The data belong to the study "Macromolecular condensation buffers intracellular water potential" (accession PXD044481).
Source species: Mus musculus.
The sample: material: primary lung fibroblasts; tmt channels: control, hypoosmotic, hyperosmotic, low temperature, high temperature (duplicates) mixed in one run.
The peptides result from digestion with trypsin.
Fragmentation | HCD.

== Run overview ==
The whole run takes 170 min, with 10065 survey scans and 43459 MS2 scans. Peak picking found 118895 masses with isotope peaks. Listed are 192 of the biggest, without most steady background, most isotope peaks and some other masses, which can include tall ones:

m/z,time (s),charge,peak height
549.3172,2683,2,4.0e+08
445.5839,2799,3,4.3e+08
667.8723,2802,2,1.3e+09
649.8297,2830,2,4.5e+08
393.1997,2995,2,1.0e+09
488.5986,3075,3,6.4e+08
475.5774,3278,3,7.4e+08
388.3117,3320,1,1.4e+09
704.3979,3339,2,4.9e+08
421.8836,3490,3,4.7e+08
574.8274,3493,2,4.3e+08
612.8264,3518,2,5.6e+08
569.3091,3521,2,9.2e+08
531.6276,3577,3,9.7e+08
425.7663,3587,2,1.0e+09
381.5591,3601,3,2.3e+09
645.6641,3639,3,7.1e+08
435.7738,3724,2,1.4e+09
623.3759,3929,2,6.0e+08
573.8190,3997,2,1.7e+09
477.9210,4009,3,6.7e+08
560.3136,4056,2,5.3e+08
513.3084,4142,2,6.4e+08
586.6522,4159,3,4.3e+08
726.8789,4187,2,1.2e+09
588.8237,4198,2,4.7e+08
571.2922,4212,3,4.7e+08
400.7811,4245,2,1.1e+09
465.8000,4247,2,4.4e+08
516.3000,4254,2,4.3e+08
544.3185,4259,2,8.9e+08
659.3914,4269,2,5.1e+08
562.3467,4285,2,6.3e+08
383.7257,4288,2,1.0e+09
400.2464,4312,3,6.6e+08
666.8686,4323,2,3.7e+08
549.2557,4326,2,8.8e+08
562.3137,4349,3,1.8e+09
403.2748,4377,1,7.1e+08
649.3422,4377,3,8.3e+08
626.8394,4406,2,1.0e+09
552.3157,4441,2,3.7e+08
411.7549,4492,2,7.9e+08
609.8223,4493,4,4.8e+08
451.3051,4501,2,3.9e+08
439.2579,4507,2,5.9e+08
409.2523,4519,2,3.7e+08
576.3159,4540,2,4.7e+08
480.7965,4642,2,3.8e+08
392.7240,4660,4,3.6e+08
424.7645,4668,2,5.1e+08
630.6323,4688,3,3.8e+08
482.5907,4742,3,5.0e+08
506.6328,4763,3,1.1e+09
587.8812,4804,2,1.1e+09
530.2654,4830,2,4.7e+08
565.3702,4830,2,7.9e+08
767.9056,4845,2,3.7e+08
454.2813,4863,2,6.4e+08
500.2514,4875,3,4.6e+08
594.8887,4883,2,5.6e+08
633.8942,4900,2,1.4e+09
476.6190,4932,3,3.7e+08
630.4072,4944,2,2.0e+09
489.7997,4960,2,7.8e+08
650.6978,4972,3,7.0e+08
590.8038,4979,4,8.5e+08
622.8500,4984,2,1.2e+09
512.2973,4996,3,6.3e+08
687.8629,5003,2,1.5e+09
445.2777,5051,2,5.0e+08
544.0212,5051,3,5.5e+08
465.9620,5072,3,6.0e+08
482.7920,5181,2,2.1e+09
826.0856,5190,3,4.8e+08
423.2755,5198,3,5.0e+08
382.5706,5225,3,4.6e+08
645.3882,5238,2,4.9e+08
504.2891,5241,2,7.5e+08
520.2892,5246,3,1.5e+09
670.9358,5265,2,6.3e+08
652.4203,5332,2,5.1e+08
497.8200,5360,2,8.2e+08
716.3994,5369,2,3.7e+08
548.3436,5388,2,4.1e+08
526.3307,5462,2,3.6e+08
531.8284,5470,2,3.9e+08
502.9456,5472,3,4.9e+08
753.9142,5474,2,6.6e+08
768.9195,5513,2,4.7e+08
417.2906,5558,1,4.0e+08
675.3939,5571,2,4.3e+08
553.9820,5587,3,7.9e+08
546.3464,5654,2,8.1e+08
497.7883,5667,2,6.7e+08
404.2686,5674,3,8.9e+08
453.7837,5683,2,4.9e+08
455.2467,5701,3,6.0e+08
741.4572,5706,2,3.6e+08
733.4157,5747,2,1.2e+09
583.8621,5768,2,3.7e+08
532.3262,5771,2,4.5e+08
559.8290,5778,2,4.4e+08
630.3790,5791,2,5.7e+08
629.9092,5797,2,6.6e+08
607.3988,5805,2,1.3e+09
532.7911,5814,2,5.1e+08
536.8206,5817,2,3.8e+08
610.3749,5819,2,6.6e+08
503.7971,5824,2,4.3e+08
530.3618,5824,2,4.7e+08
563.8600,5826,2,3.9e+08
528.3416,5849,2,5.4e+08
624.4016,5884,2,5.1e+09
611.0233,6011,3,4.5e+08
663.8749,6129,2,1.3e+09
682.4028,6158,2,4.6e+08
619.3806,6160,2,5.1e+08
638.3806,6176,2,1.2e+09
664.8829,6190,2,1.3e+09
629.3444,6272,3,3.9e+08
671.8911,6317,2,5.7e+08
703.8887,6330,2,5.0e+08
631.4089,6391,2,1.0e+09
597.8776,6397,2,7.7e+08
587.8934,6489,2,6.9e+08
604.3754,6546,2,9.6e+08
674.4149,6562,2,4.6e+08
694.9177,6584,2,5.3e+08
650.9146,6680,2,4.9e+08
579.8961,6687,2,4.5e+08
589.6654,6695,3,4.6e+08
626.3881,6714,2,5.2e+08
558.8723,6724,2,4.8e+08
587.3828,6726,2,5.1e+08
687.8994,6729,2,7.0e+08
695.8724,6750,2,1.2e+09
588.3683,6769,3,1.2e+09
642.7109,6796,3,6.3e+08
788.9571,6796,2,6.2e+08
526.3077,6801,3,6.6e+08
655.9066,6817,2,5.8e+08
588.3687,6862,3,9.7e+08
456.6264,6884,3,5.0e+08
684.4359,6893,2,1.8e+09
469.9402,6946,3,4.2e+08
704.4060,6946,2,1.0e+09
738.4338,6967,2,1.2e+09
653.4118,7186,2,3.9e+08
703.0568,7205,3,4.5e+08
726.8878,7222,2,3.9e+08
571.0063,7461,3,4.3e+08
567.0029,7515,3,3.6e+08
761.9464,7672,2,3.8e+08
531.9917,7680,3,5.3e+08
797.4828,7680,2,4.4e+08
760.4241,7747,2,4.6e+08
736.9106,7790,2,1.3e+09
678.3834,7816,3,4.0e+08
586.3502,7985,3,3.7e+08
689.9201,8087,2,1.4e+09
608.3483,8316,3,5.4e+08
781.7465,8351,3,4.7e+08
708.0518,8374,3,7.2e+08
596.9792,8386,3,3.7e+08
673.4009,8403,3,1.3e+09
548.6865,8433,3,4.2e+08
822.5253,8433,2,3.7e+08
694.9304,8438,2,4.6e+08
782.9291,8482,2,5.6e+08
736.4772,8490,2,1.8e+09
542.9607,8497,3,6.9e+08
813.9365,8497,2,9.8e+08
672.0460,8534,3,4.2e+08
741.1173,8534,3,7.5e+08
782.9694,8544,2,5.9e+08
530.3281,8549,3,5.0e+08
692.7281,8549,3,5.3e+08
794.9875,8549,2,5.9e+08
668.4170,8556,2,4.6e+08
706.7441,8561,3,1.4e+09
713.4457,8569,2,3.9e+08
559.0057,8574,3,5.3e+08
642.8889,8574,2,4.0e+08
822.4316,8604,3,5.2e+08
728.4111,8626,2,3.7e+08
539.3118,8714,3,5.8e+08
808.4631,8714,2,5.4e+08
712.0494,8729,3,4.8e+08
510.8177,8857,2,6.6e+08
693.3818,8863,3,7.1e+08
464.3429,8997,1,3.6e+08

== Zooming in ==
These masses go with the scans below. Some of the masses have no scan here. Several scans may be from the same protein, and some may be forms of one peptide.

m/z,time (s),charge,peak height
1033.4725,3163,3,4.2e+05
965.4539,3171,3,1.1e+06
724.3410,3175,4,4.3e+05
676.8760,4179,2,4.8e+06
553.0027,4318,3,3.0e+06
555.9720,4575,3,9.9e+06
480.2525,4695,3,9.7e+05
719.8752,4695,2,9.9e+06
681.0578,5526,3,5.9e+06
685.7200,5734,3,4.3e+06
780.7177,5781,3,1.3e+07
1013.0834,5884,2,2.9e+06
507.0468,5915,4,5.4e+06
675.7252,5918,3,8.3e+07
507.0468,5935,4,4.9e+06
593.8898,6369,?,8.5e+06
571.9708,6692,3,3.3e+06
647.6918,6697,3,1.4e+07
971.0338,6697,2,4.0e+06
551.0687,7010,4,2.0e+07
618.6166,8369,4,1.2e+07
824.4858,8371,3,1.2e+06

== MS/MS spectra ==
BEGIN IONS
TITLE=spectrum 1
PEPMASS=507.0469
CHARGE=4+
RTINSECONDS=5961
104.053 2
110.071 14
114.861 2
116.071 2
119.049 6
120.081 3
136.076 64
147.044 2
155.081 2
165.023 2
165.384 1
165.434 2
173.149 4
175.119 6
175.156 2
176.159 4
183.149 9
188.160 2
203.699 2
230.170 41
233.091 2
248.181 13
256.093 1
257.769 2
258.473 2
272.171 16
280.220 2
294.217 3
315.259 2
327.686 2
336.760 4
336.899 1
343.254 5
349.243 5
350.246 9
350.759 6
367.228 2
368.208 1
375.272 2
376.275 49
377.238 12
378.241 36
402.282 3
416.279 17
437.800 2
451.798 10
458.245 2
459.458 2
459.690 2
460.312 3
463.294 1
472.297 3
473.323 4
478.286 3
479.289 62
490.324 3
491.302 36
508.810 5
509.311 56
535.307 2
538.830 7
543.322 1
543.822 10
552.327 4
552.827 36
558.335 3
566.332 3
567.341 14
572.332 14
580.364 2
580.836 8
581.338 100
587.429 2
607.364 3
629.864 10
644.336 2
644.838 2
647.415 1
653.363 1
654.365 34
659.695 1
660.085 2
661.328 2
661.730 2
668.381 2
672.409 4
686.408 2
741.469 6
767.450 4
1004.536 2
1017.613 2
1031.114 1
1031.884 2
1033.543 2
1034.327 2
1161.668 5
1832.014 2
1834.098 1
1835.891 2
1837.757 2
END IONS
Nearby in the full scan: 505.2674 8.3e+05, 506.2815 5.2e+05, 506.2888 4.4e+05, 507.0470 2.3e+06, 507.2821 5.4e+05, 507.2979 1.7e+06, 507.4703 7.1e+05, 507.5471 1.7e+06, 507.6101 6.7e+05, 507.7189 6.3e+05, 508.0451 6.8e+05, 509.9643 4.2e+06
Peak labels: y(1) = 376.275; y(2) = 491.302; y(3) = 654.365; y(3)²⁺ = 327.686; y(4) = 767.450; b(1) = 587.429; b(1)²⁺ = 294.217; b(2)²⁺ = 350.759; b(3)²⁺ = 416.279; b(4)²⁺ = 451.798; b(5) = 1017.613; b(5)²⁺ = 509.311; b(6)²⁺ = 552.827; b(7) = 1161.668; b(7)²⁺ = 581.338; b(8)²⁺ = 629.864; b(9)²⁺ = 686.408; b(6)-H2O²⁺ = 543.822; b(7)-H2O²⁺ = 572.332; int. GP = 155.081; immonium M = 104.053; immonium Y = 136.076; whole tag = 230.170
Best hit: (tmt)-K(tmt)IMADSGPIYDK(tmt)
Est. probability: 99%
Source protein: Thrombospondin-1 (Thbs1, P35441)

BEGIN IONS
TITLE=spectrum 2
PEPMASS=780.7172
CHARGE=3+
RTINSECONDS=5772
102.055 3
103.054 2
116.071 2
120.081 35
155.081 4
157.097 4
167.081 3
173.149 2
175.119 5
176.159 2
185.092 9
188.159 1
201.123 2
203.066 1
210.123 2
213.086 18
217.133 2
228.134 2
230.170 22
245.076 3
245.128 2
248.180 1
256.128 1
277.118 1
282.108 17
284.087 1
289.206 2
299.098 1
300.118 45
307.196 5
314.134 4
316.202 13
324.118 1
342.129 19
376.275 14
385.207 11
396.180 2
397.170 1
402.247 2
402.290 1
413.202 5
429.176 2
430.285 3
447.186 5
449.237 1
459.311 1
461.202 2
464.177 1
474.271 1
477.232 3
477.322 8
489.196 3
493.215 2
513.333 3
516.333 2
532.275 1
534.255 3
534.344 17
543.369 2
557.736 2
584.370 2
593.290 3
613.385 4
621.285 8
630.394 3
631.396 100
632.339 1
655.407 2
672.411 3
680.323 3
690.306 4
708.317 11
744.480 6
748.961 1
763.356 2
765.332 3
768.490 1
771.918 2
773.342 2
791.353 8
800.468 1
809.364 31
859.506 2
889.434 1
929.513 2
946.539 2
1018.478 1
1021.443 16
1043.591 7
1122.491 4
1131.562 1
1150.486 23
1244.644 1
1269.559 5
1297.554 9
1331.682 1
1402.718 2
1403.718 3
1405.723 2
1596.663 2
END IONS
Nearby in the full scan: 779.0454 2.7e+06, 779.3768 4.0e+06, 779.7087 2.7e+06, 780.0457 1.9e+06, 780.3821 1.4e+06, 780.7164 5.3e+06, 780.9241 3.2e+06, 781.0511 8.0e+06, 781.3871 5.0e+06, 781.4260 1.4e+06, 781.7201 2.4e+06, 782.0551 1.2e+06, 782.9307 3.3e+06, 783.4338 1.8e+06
Peak labels: y(1) = 376.275; y(2) = 477.322; y(3) = 534.344; y(4) = 631.396; y(4)²⁺ = 316.202; y(5) = 744.480; y(6) = 859.506; y(7) = 946.539; y(8) = 1043.591; b(2) = 477.232; b(3) = 534.255; b(4) = 621.285; b(5) = 708.317; b(6) = 809.364; b(8) = 1021.443; b(9) = 1150.486; b(10) = 1297.554; b(13) = 1596.663; y(2)-H2O = 459.311; y(3)-H2O = 516.333; y(4)-H2O = 613.385; y(4)-H2O²⁺ = 307.196; y(7)-NH3 = 929.513; b(5)-H2O = 690.306; b(6)-H2O = 791.353; a(1) = 289.206; a(2) = 449.237; a(4) = 593.290; a(5) = 680.323; a(9) = 1122.491; a(10) = 1269.559; int. PG = 155.081; int. PS-CO = 157.097; int. PS-H2O = 167.081; int. PS = 185.092; int. SD = 203.066; int. PD = 213.086; int. FP-CO = 217.133; int. DE = 245.076; int. FP = 245.128; int. PGT = 256.128; int. EF = 277.118; int. PSD-H2O = 282.108; int. PSD = 300.118; int. TPD = 314.134; int. PDE-H2O = 324.118; int. PDE = 342.129; int. PSDI = 413.202; int. FPSD = 447.186; int. EFPS = 461.202; int. PDEF = 489.196; immonium E = 102.055; immonium F = 120.081; whole tag = 230.170
Best hit: (tmt)-SC(cam)GSSTPDEFPSDIPGTK(tmt)
Est. probability: 99%
Source protein: Eukaryotic translation initiation factor 2 subunit 3, Y-linked (Eif2s3y, Q9Z0N2)
Further peaks fit a co-eluting peptide: (tmt)-SLLEQETENLR, 2+, precursor 780.92. Ions: y(1) = 175.119; y(3) = 402.247; b(2) = 430.285; b(3) = 543.369; y(5) = 632.339; b(4) = 672.411; b(5) = 800.468; y(7) = 889.434; y(8) = 1018.478; y(9) = 1131.562; y(10) = 1244.644

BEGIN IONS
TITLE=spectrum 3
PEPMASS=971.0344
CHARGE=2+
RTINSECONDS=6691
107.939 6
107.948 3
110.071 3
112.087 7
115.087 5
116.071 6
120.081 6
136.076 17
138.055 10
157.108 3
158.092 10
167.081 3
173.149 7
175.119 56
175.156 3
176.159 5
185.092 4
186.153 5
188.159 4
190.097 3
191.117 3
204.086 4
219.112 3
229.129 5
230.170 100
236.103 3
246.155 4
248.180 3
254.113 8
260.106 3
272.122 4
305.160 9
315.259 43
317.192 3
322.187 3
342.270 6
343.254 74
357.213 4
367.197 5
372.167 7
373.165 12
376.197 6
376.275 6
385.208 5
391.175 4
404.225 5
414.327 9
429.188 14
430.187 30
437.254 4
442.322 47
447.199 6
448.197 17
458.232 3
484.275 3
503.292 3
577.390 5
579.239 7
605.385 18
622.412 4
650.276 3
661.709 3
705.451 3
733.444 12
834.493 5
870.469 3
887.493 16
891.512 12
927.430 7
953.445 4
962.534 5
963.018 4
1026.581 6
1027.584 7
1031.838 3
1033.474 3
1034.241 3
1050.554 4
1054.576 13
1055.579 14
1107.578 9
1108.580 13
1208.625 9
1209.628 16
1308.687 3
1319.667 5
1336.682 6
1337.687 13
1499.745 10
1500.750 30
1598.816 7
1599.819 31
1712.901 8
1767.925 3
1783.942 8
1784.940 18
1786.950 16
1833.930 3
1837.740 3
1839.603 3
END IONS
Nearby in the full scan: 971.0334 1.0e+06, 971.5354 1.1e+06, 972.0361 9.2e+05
Peak labels: y(1) = 175.119; y(2) = 246.155; y(3) = 317.192; y(4) = 404.225; y(5) = 503.292; y(9) = 887.493; y(10) = 1050.554; y(11) = 1107.578; y(12) = 1208.625; y(13) = 1336.682; y(14) = 1499.745; y(15) = 1598.816; b(1) = 343.254; b(2) = 442.322; b(3) = 605.385; b(4) = 733.444; b(5) = 834.493; b(6) = 891.512; b(7) = 1054.576; y(1)-H2O = 157.108; y(1)-NH3 = 158.092; y(2)-NH3 = 229.129; y(9)-NH3 = 870.469; y(13)-NH3 = 1319.667; a(1) = 315.259; a(2) = 414.327; a(3) = 577.390; a(4) = 705.451; a(7) = 1026.581; int. PS-H2O = 167.081; int. PS = 185.092; int. PSS-H2O = 254.113; int. PSS = 272.122; int. PSSI = 385.208; int. PSSIV = 484.275; immonium R-NH3 = 112.087; immonium Y = 136.076; whole tag = 230.170; a(7)+i = 1027.584; b(7)+i = 1055.579
Best hit: (tmt)-IVYQTGYPSSIVSAAR
Est. probability: 99%
Source protein: Superkiller complex protein 3 (Skic3, F8VPK0)

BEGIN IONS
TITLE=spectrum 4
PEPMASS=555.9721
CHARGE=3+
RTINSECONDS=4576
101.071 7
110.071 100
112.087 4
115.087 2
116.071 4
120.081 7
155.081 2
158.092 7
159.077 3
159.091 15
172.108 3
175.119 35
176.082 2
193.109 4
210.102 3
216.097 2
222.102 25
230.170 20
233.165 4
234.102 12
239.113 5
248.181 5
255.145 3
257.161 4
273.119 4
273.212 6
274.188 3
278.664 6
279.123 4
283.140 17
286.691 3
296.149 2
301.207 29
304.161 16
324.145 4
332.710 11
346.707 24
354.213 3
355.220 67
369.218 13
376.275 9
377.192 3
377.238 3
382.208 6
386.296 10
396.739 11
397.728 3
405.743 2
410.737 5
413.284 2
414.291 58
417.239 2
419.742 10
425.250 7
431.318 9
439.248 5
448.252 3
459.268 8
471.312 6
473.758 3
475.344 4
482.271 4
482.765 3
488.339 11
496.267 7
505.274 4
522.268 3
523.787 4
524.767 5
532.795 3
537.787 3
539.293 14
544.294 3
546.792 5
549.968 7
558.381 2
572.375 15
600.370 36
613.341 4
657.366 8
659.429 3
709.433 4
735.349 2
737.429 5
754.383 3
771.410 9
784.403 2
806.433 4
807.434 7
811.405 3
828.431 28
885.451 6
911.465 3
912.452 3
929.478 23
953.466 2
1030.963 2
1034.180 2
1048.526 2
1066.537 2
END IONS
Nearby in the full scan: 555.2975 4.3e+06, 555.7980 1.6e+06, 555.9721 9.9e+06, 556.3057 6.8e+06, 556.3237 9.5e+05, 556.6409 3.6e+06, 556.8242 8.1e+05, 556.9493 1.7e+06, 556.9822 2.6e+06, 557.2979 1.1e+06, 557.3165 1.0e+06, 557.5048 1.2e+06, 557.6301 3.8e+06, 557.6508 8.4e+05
Peak labels: y(1) = 175.119; y(2) = 274.188; y(4) = 459.268; y(5)²⁺ = 278.664; y(6) = 657.366; y(7) = 771.410; y(8) = 828.431; y(9) = 929.478; y(10) = 1066.537; b(1) = 301.207; b(2) = 414.291; b(3) = 600.370; b(4) = 737.429; b(4)²⁺ = 369.218; b(5)²⁺ = 419.742; b(6)²⁺ = 448.252; b(7)²⁺ = 505.274; y(1)-NH3 = 158.092; y(2)-NH3 = 257.161; y(5)-NH3 = 539.293; y(7)-NH3 = 754.383; y(8)-NH3 = 811.405; y(9)-H2O = 911.465; y(9)-NH3 = 912.452; y(10)-H2O = 1048.526; y(10)-H2O²⁺ = 524.767; b(5)-H2O²⁺ = 410.737; b(6)-H2O²⁺ = 439.248; b(7)-H2O²⁺ = 496.267; b(8)-H2O²⁺ = 546.792; a(1) = 273.212; a(2) = 386.296; a(3) = 572.375; a(4) = 709.433; parent-H2O³⁺ = 549.968; int. PG = 155.081; int. TG = 159.077; int. NT = 216.097; int. HT = 239.113; int. TGN = 273.119; int. PGQ = 283.140; int. WH-CO = 296.149; int. WH = 324.145; int. PGQV = 382.208; immonium Q = 101.071; immonium H = 110.071; immonium R-NH3 = 112.087; immonium W = 159.091; whole tag = 230.170
Best hit: (tmt)-ALWHTGNTPGQVR
Est. probability: 99%
Source protein: Thrombospondin-1 (Thbs1, P35441)

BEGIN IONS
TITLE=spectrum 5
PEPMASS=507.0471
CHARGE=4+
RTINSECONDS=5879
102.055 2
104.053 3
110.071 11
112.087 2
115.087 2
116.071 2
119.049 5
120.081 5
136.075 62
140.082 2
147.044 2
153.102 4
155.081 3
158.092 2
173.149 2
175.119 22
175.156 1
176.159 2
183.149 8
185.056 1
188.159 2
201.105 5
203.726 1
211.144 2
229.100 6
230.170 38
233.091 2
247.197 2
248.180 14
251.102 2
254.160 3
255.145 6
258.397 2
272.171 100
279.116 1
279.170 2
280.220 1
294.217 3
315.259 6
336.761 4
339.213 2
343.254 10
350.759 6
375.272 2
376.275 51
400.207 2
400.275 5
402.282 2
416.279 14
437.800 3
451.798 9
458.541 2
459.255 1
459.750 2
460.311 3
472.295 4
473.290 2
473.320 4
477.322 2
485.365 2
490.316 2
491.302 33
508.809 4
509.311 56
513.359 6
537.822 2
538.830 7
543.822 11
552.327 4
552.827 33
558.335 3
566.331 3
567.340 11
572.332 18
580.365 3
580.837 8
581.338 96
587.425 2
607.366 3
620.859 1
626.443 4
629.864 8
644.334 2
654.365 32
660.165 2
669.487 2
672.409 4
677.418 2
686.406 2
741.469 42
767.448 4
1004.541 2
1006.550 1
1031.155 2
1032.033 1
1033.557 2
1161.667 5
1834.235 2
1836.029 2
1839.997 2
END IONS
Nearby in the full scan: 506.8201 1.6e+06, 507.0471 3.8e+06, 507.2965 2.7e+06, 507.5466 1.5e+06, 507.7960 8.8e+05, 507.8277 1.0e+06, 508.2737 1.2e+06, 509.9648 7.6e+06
Same precursor as scan 1. Shared peaks include that scan's b(7), b(7)²⁺, b(8)²⁺, b(9)²⁺, y(1), y(2), y(3) and y(4).
Peak labels: y(1) = 376.275; y(2) = 491.302; y(3) = 654.365; y(4) = 767.448; b(1) = 587.425; b(1)²⁺ = 294.217; b(2)²⁺ = 350.759; b(3)²⁺ = 416.279; b(4)²⁺ = 451.798; b(5)²⁺ = 509.311; b(6)²⁺ = 552.827; b(7) = 1161.667; b(7)²⁺ = 581.338; b(8)²⁺ = 629.864; b(9)²⁺ = 686.406; y(2)-H2O = 473.290; b(6)-H2O²⁺ = 543.822; b(7)-H2O²⁺ = 572.332; b(8)-H2O²⁺ = 620.859; int. GP = 155.081; int. PI-CO = 183.149; int. PI = 211.144; immonium M = 104.053; immonium Y = 136.075; whole tag = 230.170
Best hit: (tmt)-K(tmt)IMADSGPIYDK(tmt)
Est. probability: 99%
Source protein: Thrombospondin-1 (Thbs1, P35441)

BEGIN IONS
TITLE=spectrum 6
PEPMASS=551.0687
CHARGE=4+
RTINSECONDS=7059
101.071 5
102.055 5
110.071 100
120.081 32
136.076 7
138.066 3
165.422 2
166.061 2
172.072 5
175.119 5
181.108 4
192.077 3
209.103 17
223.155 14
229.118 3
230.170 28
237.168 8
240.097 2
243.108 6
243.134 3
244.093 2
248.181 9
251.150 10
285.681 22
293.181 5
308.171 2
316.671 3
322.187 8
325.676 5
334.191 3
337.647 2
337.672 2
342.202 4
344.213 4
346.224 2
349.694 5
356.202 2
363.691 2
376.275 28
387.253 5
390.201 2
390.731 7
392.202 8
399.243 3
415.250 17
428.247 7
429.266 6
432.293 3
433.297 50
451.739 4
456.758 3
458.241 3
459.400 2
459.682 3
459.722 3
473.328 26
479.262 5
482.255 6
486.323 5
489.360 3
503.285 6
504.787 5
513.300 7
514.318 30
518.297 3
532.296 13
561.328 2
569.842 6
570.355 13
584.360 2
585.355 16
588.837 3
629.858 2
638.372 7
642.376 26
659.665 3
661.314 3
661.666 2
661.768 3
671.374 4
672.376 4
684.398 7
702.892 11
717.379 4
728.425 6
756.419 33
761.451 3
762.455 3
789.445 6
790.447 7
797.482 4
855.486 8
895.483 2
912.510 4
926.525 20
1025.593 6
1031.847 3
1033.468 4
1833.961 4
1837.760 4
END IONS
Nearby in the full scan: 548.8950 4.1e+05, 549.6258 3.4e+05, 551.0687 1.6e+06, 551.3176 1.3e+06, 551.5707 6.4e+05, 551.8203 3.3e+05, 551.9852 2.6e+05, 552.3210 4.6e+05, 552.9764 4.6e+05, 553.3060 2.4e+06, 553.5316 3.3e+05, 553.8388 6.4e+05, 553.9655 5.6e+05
Peak labels: y(1) = 376.275; y(2) = 433.297; y(3) = 570.355; y(3)²⁺ = 285.681; y(4) = 684.398; y(5) = 797.482; y(5)²⁺ = 399.243; y(6) = 912.510; y(6)²⁺ = 456.758; y(7) = 1025.593; y(7)²⁺ = 513.300; y(8)²⁺ = 569.842; y(9)²⁺ = 638.372; b(2) = 344.213; b(3) = 415.250; b(4) = 514.318; b(5) = 585.355; b(6) = 642.376; b(7) = 756.419; b(8) = 855.486; b(9) = 926.525; b(10)²⁺ = 532.296; b(11)²⁺ = 588.837; b(13)²⁺ = 702.892; y(4)-NH3²⁺ = 334.191; y(5)-NH3²⁺ = 390.731; y(6)-NH3 = 895.483; y(7)-NH3²⁺ = 504.787; y(8)-NH3²⁺ = 561.328; y(9)-NH3²⁺ = 629.858; a(3) = 387.253; a(4) = 486.323; a(7) = 728.425; int. GN = 172.072; int. AH-CO = 181.108; int. AH = 209.103; int. HI-CO = 223.155; int. LD = 229.118; int. AGN = 243.108; int. HI = 251.150; int. VAH = 308.171; int. AHI = 322.187; int. ILD = 342.202; int. HILD = 479.262; immonium H = 110.071; whole tag = 230.170
Best hit: (tmt)-GGAVAGNVAHILDLNHGK(tmt)
Est. probability: 99%
Source protein: Superkiller complex protein 3 (Skic3, F8VPK0)

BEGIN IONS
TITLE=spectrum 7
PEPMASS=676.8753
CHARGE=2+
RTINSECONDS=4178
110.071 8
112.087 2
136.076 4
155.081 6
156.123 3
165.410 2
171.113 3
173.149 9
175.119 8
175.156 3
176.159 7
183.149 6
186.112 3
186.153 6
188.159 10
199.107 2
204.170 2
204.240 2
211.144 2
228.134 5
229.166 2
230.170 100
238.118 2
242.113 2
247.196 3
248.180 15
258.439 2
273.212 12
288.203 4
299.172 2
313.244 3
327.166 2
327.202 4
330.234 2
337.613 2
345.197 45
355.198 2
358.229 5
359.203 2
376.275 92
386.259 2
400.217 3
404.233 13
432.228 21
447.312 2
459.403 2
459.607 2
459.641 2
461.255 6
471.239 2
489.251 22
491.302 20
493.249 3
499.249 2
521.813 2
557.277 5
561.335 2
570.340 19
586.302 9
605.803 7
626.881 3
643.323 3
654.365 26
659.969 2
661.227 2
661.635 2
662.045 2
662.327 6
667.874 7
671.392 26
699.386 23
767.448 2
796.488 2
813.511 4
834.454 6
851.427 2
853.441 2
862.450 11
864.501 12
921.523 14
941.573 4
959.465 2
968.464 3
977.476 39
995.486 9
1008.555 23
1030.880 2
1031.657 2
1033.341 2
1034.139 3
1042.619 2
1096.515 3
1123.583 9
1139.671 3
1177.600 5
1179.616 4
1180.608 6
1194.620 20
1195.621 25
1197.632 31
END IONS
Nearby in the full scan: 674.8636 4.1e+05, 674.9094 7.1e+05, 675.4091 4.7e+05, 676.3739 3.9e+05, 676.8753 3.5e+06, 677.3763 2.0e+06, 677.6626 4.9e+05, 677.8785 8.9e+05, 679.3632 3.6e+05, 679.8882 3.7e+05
Relative to scan 1, this peptide measures about 672.42 Da lighter. Recurring here: scan 1's y(1), y(2), y(3) and y(4). Moved by the same mass: that scan's b(5) to 345.197 (b(1) here), b(7) to 489.251 (b(3) here).
Peak labels: y(1) = 376.275; y(2) = 491.302; y(3) = 654.365; y(4) = 767.448; y(5) = 864.501; y(6) = 921.523; y(7) = 1008.555; b(1) = 345.197; b(2) = 432.228; b(3) = 489.251; b(4) = 586.302; b(5) = 699.386; b(6) = 862.450; b(7) = 977.476; b(3)-H2O = 471.239; b(7)-H2O = 959.465; a(2) = 404.233; a(3) = 461.255; a(5) = 671.392; a(6) = 834.454; parent-H2O²⁺ = 667.874; int. GP = 155.081; int. PI-CO = 183.149; int. PI = 211.144; int. SGP = 242.113; int. SGPI = 355.198; immonium Y = 136.076; whole tag = 230.170
Best hit: (tmt)-DSGPIYDK(tmt)
Est. probability: 99%
Source protein: Thrombospondin-1 (Thbs1, P35441)

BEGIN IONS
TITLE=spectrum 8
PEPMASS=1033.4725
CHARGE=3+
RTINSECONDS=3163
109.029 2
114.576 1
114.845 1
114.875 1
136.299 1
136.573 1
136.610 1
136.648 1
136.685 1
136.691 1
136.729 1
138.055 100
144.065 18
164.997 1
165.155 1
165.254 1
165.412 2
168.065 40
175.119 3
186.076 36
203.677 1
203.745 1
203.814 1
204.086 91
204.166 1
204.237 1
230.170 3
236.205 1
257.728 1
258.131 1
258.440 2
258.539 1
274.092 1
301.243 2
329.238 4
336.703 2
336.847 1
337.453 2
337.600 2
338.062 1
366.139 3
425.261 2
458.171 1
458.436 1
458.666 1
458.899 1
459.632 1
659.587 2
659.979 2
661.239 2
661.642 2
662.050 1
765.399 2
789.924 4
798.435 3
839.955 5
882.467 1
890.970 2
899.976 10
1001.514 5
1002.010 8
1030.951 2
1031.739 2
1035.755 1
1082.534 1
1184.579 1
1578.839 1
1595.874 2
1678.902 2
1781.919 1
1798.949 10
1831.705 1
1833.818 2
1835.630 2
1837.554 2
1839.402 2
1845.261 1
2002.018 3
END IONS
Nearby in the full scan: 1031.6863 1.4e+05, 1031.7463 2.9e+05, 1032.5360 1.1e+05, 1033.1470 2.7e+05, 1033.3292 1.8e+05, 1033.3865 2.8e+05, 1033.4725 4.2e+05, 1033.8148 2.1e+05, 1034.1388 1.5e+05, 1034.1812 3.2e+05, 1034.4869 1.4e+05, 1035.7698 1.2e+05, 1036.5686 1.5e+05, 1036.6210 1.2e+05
Peak labels: y(1) = 175.119; y(3) = 425.261; y(7) = 765.399; b(1) = 329.238; a(1) = 301.243; HexNAc fragment oxonium = 138.055; HexNAc fragment oxonium = 144.065; HexNAc-2H2O oxonium = 168.065; HexNAc-H2O oxonium = 186.076; HexNAc oxonium = 204.086; HexHexNAc oxonium = 366.139; Y0²⁺ = 798.435; Y1²⁺ = 899.976; Y2²⁺ = 1001.514; Y3²⁺ = 1082.534; Y0 = 1595.874; Y1 = 1798.949; Y2 = 2002.018; whole tag = 230.170; Y2²⁺+i = 1002.010
Best hit: (tmt)-VVNSTTGPGEHLR, glycosylated (about 1502 Da of glycan, composition uncertain), taking the precursor as the M+1 isotope peak
Est. probability: 90%
Source protein: Thrombospondin-1 (Thbs1, P35441)

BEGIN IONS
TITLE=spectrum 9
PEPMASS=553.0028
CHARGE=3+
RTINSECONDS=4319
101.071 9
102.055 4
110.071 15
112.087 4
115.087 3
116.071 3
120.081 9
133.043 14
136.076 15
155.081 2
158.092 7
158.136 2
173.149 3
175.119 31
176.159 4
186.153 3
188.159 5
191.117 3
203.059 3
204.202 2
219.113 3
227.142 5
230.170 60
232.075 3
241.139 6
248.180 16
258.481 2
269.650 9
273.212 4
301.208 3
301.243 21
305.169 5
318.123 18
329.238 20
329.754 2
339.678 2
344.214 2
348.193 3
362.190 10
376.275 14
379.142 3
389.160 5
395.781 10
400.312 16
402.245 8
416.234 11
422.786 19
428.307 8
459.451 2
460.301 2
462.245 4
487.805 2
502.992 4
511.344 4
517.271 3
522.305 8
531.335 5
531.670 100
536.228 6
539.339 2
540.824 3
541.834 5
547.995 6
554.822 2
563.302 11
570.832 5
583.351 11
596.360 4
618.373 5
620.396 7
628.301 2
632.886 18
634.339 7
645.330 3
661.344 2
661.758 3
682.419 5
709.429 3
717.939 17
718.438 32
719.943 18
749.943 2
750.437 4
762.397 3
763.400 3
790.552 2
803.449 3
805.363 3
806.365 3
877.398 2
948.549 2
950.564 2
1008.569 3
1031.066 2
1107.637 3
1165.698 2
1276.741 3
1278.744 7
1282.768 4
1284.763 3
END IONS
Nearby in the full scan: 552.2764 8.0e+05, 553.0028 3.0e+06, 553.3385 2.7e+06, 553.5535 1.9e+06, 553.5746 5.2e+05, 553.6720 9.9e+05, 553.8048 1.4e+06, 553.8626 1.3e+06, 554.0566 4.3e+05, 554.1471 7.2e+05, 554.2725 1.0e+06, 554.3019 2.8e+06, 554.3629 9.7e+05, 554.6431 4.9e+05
Peak labels: y(1) = 376.275; y(3) = 790.552; y(3)²⁺ = 395.781; y(4)²⁺ = 460.301; y(5)²⁺ = 541.834; b(1) = 329.238; b(2) = 428.307; y(6)-CH4SO = 1165.698; b(3)-CH4SO = 511.344; b(5)-CH4SO = 803.449; a(1) = 301.243; a(2) = 400.312; parent-CH4SO³⁺ = 531.670; immonium E = 102.055; immonium Y = 136.076; whole tag = 230.170
Best hit: (tmt)-VVM(ox)YEGK(tmt)K(tmt)
Est. probability: 90%
Source protein: Thrombospondin-1 (Thbs1, P35441)

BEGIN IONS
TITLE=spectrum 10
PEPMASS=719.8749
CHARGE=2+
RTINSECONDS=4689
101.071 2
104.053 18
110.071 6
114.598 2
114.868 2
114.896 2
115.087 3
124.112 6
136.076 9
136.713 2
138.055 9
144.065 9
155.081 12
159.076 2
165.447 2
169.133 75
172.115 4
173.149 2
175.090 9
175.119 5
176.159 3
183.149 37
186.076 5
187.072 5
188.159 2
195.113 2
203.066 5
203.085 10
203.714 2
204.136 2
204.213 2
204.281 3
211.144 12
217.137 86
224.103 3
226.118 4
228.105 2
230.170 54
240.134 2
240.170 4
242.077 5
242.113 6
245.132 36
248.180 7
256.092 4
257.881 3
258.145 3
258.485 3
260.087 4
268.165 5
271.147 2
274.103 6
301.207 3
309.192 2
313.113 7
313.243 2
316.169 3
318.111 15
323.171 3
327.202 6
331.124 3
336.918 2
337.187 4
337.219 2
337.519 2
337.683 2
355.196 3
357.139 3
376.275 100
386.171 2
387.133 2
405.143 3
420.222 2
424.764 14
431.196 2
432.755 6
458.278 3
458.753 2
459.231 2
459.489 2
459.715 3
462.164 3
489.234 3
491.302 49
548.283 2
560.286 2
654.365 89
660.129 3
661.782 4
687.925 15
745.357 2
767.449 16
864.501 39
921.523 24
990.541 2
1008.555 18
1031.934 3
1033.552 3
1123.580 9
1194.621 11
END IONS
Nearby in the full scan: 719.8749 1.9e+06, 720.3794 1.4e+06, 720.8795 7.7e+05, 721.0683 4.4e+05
Relative to scan 7, this peptide measures about 86.00 Da heavier. Recurring here: scan 7's y(1), y(2), y(3), y(4), y(5), y(6) and y(7). Shifted by that mass: that scan's b(1) to 431.196 (b(4) here).
Peak labels: y(1) = 376.275; y(2) = 491.302; y(3) = 654.365; y(4) = 767.449; y(5) = 864.501; y(5)²⁺ = 432.755; y(6) = 921.523; y(7) = 1008.555; y(8) = 1123.580; y(9) = 1194.621; b(2) = 245.132; b(3) = 316.169; b(4) = 431.196; y(7)-H2O = 990.541; a(2) = 217.137; int. GP = 155.081; int. AD-CO = 159.076; int. MA-CO = 175.090; int. PI-CO = 183.149; int. AD = 187.072; int. DS = 203.066; int. MA = 203.085; int. PI = 211.144; int. SGP-H2O = 224.103; int. DSG-H2O = 242.077; int. SGP = 242.113; int. ADS-H2O = 256.092; int. DSG = 260.087; int. GPI = 268.165; int. ADS = 274.103; int. MAD = 318.111; int. ADSG = 331.124; int. SGPI = 355.196; int. DSGP = 357.139; int. MADS = 405.143; int. PIYD = 489.234; immonium M = 104.053; immonium Y = 136.076; whole tag = 230.170
Best hit: IMADSGPIYDK(tmt)
Est. probability: 99%
Source protein: Thrombospondin-1 (Thbs1, P35441)

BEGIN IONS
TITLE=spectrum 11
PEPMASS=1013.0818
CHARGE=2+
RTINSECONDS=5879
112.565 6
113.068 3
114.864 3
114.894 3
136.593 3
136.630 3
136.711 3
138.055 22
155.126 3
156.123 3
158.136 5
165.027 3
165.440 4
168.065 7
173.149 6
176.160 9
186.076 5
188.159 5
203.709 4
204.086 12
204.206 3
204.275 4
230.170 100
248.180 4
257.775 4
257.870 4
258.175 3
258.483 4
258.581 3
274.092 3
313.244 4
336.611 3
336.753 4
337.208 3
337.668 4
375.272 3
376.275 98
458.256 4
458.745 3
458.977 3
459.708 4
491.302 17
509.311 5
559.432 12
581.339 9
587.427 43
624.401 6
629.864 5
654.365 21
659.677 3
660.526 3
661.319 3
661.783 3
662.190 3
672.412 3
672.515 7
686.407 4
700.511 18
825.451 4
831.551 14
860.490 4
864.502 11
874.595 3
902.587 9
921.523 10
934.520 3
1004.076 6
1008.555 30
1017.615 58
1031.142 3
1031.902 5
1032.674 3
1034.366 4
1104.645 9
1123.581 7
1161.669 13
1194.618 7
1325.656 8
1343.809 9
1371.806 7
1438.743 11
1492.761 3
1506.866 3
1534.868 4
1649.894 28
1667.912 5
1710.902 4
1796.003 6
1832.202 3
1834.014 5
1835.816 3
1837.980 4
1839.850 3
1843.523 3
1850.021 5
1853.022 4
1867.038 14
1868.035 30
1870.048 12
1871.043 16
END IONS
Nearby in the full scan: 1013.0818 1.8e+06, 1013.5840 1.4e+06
Same neutral mass as scan 1, at another charge. Shared peaks include scan 1's b(5), b(7), b(7)²⁺, b(8)²⁺, b(9)²⁺, y(1), y(2) and y(3).
Peak labels: y(1) = 376.275; y(2) = 491.302; y(3) = 654.365; y(5) = 864.502; y(6) = 921.523; y(7) = 1008.555; y(8) = 1123.581; y(9) = 1194.618; y(10) = 1325.656; y(11) = 1438.743; b(1) = 587.427; b(2) = 700.511; b(3) = 831.551; b(4) = 902.587; b(5) = 1017.615; b(6) = 1104.645; b(7) = 1161.669; b(7)²⁺ = 581.339; b(8)²⁺ = 629.864; b(9) = 1371.806; b(9)²⁺ = 686.407; b(10) = 1534.868; b(11) = 1649.894; b(11)²⁺ = 825.451; a(1) = 559.432; a(2) = 672.515; a(4) = 874.595; a(9) = 1343.809; a(10) = 1506.866; parent-H2O²⁺ = 1004.076; whole tag = 230.170
Best hit: (tmt)-K(tmt)IMADSGPIYDK(tmt)
Est. probability: 99%
Source protein: Thrombospondin-1 (Thbs1, P35441)

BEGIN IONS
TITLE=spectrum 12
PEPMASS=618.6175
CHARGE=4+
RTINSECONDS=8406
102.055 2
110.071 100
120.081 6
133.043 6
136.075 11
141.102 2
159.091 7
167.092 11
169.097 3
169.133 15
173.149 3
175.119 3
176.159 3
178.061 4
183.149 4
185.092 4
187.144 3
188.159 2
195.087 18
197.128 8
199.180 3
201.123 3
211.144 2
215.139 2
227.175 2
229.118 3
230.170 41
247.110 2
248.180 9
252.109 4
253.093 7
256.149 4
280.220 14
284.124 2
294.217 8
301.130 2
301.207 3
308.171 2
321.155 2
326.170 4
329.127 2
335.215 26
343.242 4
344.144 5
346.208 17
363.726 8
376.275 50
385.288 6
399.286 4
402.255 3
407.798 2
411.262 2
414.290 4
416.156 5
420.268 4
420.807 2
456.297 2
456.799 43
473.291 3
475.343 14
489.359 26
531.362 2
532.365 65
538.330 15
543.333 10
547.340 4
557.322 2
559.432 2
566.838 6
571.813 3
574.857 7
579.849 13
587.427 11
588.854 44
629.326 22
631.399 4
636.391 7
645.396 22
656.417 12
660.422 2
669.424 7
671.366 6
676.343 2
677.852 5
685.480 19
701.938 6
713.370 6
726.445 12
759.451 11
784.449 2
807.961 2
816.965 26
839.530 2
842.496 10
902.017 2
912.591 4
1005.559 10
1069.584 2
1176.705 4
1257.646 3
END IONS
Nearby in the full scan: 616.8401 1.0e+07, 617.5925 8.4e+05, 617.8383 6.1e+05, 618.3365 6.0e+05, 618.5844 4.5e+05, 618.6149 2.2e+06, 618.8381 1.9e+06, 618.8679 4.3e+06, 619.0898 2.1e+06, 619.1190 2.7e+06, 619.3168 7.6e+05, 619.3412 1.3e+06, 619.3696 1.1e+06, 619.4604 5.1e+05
Peak labels: y(1) = 376.275; y(2) = 475.343; y(3) = 532.365; y(4) = 669.424; y(4)²⁺ = 335.215; y(5) = 726.445; y(5)²⁺ = 363.726; y(6) = 839.530; y(6)²⁺ = 420.268; y(8) = 1069.584; b(1) = 587.427; b(1)²⁺ = 294.217; b(3)²⁺ = 399.286; b(4) = 912.591; b(4)²⁺ = 456.799; b(5)²⁺ = 538.330; b(6) = 1176.705; b(6)²⁺ = 588.854; b(7)²⁺ = 645.396; b(8)²⁺ = 701.938; b(9)²⁺ = 759.451; b(10)²⁺ = 816.965; b(12)²⁺ = 902.017; b(6)-H2O²⁺ = 579.849; b(7)-H2O²⁺ = 636.391; b(10)-H2O²⁺ = 807.961; a(1) = 559.432; int. GH-CO = 167.092; int. PI-CO = 183.149; int. TI-CO = 187.144; int. GH = 195.087; int. TI-H2O = 197.128; int. IL-CO = 199.180; int. ID-CO = 201.123; int. PI = 211.144; int. TI = 215.139; int. IL = 227.175; int. ID = 229.118; int. GHG = 252.109; int. IGH = 308.171; int. PID = 326.170; int. LDD = 344.144; immonium H = 110.071; immonium Y = 136.075; whole tag = 230.170
Best hit: (tmt)-K(tmt)PIDYTILDDIGHGVK(tmt)
Est. probability: 99%
Source protein: Abl interactor 2 (Abi2, P62484)

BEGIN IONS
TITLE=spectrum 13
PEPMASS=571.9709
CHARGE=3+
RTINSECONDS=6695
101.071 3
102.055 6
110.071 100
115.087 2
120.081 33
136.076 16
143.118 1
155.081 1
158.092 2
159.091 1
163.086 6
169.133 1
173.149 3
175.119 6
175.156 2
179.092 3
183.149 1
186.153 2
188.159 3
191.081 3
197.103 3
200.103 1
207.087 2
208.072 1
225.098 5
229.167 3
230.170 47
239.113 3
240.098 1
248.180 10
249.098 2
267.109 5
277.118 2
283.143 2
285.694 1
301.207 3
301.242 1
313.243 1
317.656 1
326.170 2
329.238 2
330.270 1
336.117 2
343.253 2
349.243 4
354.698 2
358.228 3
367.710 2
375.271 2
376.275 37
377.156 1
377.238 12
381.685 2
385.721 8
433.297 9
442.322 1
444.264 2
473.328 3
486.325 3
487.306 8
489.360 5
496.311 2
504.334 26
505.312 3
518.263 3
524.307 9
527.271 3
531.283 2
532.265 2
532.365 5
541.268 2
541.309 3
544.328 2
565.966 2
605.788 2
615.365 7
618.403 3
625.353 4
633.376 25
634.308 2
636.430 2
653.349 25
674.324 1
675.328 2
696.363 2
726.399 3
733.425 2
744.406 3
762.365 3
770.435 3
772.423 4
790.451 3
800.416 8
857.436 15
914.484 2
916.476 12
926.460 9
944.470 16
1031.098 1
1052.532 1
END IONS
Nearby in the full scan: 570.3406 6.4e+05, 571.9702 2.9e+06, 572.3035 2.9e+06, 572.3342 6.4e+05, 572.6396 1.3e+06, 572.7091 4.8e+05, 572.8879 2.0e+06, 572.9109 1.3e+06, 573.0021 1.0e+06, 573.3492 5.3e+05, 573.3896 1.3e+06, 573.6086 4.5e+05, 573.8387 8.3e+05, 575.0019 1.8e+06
Peak labels: y(1) = 376.275; y(2) = 504.334; y(3) = 633.376; y(4) = 770.435; y(4)²⁺ = 385.721; y(6) = 914.484; y(7)²⁺ = 531.283; b(1) = 377.238; b(2) = 524.307; b(3) = 653.349; b(4) = 800.416; b(5) = 857.436; b(6) = 944.470; b(7)²⁺ = 541.268; b(8)²⁺ = 605.788; y(2)-H2O = 486.325; y(2)-NH3 = 487.306; y(3)-H2O = 615.365; b(6)-H2O = 926.460; b(7)-H2O²⁺ = 532.265; a(1) = 349.243; a(2) = 496.311; a(3) = 625.353; a(4) = 772.423; a(6) = 916.476; parent-H2O³⁺ = 565.966; int. SH-CO = 197.103; int. SH-H2O = 207.087; int. SH = 225.098; int. HE-CO = 239.113; int. HE-H2O = 249.098; int. HE = 267.109; int. FE = 277.118; immonium Q = 101.071; immonium E = 102.055; immonium H = 110.071; immonium F = 120.081; whole tag = 230.170
Best hit: (tmt)-FFEFGSHEQK(tmt)
Est. probability: 99%
Source protein: Pumilio homolog 1 (Pum1, Q80U78)

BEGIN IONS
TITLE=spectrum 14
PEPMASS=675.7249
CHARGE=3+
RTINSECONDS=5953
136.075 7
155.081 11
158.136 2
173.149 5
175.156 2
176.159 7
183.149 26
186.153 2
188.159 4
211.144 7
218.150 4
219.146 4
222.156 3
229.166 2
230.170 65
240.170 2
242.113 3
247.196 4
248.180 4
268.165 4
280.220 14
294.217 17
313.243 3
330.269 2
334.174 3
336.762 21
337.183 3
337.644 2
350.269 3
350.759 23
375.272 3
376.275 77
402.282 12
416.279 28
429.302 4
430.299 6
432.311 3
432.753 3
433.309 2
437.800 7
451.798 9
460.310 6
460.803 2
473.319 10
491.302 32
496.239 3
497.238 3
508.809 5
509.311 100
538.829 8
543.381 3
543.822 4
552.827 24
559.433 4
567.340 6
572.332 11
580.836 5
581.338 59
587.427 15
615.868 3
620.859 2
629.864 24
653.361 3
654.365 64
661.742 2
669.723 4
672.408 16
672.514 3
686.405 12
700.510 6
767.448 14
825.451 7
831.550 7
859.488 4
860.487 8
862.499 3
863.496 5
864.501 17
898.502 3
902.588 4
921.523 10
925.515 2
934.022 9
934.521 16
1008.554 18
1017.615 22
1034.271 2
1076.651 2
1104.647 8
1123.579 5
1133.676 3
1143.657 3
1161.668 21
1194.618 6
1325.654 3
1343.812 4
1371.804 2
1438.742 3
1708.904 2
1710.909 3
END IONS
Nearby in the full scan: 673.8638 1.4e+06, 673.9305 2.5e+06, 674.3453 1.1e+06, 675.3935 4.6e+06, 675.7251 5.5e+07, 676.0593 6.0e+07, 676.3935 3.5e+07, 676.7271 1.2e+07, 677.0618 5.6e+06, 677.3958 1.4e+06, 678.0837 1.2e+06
Same neutral mass as scan 11, at another charge. Shared peaks include scan 11's y(3), y(5), y(6), y(7), y(8), y(9), y(10) and y(11).
Peak labels: y(1) = 376.275; y(2) = 491.302; y(3) = 654.365; y(4) = 767.448; y(5) = 864.501; y(5)²⁺ = 432.753; y(6) = 921.523; y(7) = 1008.554; y(8) = 1123.579; y(9) = 1194.618; y(10) = 1325.654; y(11) = 1438.742; b(1) = 587.427; b(1)²⁺ = 294.217; b(2) = 700.510; b(2)²⁺ = 350.759; b(3) = 831.550; b(3)²⁺ = 416.279; b(4) = 902.588; b(4)²⁺ = 451.798; b(5) = 1017.615; b(5)²⁺ = 509.311; b(6) = 1104.647; b(6)²⁺ = 552.827; b(7) = 1161.668; b(7)²⁺ = 581.338; b(8)²⁺ = 629.864; b(9) = 1371.804; b(9)²⁺ = 686.405; b(11)²⁺ = 825.451; b(6)-H2O²⁺ = 543.822; b(7)-H2O = 1143.657; b(7)-H2O²⁺ = 572.332; b(8)-H2O²⁺ = 620.859; a(1) = 559.433; a(2) = 672.514; a(6) = 1076.651; a(7) = 1133.676; a(9) = 1343.812; parent-H2O³⁺ = 669.723; int. GP = 155.081; int. PI-CO = 183.149; int. PI = 211.144; int. SGP = 242.113; int. GPI = 268.165; immonium Y = 136.075; whole tag = 230.170
Best hit: (tmt)-K(tmt)IMADSGPIYDK(tmt)
Est. probability: 99%
Source protein: Thrombospondin-1 (Thbs1, P35441)

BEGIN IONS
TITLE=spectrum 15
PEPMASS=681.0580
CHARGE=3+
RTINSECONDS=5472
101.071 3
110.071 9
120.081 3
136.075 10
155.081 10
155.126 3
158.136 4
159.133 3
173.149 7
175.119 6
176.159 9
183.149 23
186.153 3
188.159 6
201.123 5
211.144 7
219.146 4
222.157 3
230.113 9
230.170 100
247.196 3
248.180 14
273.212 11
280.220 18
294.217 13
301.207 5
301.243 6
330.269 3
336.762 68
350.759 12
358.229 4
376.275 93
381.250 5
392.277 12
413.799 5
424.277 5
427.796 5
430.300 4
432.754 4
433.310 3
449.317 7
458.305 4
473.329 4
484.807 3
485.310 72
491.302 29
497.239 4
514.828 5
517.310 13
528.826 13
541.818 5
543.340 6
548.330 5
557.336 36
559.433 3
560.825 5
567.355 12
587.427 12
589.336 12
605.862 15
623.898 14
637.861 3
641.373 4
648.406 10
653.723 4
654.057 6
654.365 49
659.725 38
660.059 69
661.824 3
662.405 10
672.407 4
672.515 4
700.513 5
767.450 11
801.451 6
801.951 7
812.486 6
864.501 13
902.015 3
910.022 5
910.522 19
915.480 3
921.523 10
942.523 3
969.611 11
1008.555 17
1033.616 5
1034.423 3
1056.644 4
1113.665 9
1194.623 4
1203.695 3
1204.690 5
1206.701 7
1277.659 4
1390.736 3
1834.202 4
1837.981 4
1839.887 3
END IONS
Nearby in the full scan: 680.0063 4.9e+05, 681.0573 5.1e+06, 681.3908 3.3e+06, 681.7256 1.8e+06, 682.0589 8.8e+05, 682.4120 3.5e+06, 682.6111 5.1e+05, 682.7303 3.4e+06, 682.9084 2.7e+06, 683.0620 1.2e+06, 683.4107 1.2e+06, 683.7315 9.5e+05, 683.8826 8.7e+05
Against scan 5, the neutral mass is about 15.99 Da heavier. The peaks in common include scan 5's b(1), b(1)²⁺, b(2)²⁺, y(1), y(2), y(3) and y(4). Moved by the same mass, divided by the ion's charge: scan 5's b(3)²⁺ to 424.277, b(5)²⁺ to 517.310, b(6)²⁺ to 560.825, b(7)²⁺ to 589.336, b(8)²⁺ to 637.861.
Peak labels: y(1) = 376.275; y(2) = 491.302; y(3) = 654.365; y(4) = 767.450; y(5) = 864.501; y(5)²⁺ = 432.754; y(6) = 921.523; y(7) = 1008.555; y(9) = 1194.623; b(1) = 587.427; b(1)²⁺ = 294.217; b(2) = 700.513; b(2)²⁺ = 350.759; b(3)²⁺ = 424.277; b(5) = 1033.616; b(5)²⁺ = 517.310; b(6)²⁺ = 560.825; b(7)²⁺ = 589.336; b(8)²⁺ = 637.861; y(10)-CH4SO = 1277.659; y(11)-CH4SO = 1390.736; b(5)-CH4SO = 969.611; b(6)-CH4SO = 1056.644; b(7)-CH4SO = 1113.665; a(1) = 559.433; a(2) = 672.515; parent-CH4SO³⁺ = 659.725; immonium Y = 136.075; whole tag = 230.170; parent-CH4SO³⁺+i = 660.059
Best hit: (tmt)-K(tmt)IM(ox)ADSGPIYDK(tmt)
Est. probability: 99%
Source protein: Thrombospondin-1 (Thbs1, P35441)

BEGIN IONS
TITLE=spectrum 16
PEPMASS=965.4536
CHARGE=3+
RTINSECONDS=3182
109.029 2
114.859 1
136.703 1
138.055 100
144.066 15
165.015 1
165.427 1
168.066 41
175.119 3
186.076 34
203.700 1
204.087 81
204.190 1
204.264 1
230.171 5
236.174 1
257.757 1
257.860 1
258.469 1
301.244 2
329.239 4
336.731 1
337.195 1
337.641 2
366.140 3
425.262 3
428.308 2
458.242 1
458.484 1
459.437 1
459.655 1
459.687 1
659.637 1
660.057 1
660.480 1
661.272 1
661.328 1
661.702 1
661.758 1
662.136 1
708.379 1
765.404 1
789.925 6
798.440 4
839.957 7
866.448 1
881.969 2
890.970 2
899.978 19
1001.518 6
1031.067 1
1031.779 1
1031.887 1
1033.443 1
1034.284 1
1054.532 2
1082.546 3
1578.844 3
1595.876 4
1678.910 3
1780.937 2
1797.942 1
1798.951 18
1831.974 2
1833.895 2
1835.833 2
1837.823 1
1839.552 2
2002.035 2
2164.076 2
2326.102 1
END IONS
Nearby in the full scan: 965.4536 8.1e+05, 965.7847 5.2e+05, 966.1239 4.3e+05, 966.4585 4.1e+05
Peak labels: y(1) = 175.119; y(3) = 425.262; y(6) = 708.379; y(7) = 765.404; y(8) = 866.448; y(10) = 1054.532; b(1) = 329.239; b(2) = 428.308; a(1) = 301.244; HexNAc fragment oxonium = 138.055; HexNAc fragment oxonium = 144.066; HexNAc-2H2O oxonium = 168.066; HexNAc-H2O oxonium = 186.076; HexNAc oxonium = 204.087; HexHexNAc oxonium = 366.140; Y0²⁺ = 798.440; Y1²⁺ = 899.978; Y2²⁺ = 1001.518; Y3²⁺ = 1082.546; Y0 = 1595.876; Y1 = 1798.951; Y2 = 2002.035; Y3 = 2164.076; whole tag = 230.171
Best hit: (tmt)-VVN(HexNAc4Hex3)STTGPGEHLR
Est. probability: 90%
Source protein: Thrombospondin-1 (Thbs1, P35441)

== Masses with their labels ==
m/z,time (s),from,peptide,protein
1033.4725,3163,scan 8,"(tmt)-VVNSTTGPGEHLR with an N-glycan of about 1502 Da, composition not settled, taking the precursor as the M+1 isotope peak",Thbs1
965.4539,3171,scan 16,(tmt)-VVN(HexNAc4Hex3)STTGPGEHLR,Thbs1
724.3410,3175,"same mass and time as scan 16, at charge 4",(tmt)-VVN(HexNAc4Hex3)STTGPGEHLR,Thbs1
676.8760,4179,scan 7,(tmt)-DSGPIYDK(tmt),Thbs1
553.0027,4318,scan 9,(tmt)-VVM(ox)YEGK(tmt)K(tmt),Thbs1
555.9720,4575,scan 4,(tmt)-ALWHTGNTPGQVR,Thbs1
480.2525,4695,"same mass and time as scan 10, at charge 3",IMADSGPIYDK(tmt),Thbs1
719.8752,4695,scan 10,IMADSGPIYDK(tmt),Thbs1
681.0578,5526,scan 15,(tmt)-K(tmt)IM(ox)ADSGPIYDK(tmt),Thbs1
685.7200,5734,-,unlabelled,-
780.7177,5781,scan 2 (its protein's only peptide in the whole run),(tmt)-SC(cam)GSSTPDEFPSDIPGTK(tmt),Eif2s3y (rests on one peptide)
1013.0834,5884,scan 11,(tmt)-K(tmt)IMADSGPIYDK(tmt),Thbs1
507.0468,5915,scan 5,(tmt)-K(tmt)IMADSGPIYDK(tmt),Thbs1
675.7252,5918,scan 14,(tmt)-K(tmt)IMADSGPIYDK(tmt),Thbs1
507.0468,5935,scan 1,(tmt)-K(tmt)IMADSGPIYDK(tmt),Thbs1
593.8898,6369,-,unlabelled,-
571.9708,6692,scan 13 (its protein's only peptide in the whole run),(tmt)-FFEFGSHEQK(tmt),Pum1 (rests on one peptide)
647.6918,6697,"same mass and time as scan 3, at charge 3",(tmt)-IVYQTGYPSSIVSAAR,Skic3
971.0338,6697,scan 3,(tmt)-IVYQTGYPSSIVSAAR,Skic3
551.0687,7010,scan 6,(tmt)-GGAVAGNVAHILDLNHGK(tmt),Skic3
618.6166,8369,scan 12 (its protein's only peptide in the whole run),(tmt)-K(tmt)PIDYTILDDIGHGVK(tmt),Abi2 (rests on one peptide)
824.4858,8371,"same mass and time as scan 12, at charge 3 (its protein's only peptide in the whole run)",(tmt)-K(tmt)PIDYTILDDIGHGVK(tmt),Abi2 (rests on one peptide)

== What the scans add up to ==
- Scans 1, 4, 5, 7, 8, 9, 10, 11, 14, 15 and 16: 6 peptides of Thrombospondin-1 (Thbs1, P35441). These scans cover residues 1065-1077, 1079-1091 and 1123-1141 of its 1170 residues.
- Scans 3 and 6: 2 peptides of Superkiller complex protein 3 (Skic3, F8VPK0). These scans cover residues 1212-1229 and 1507-1522 of its 1563 residues.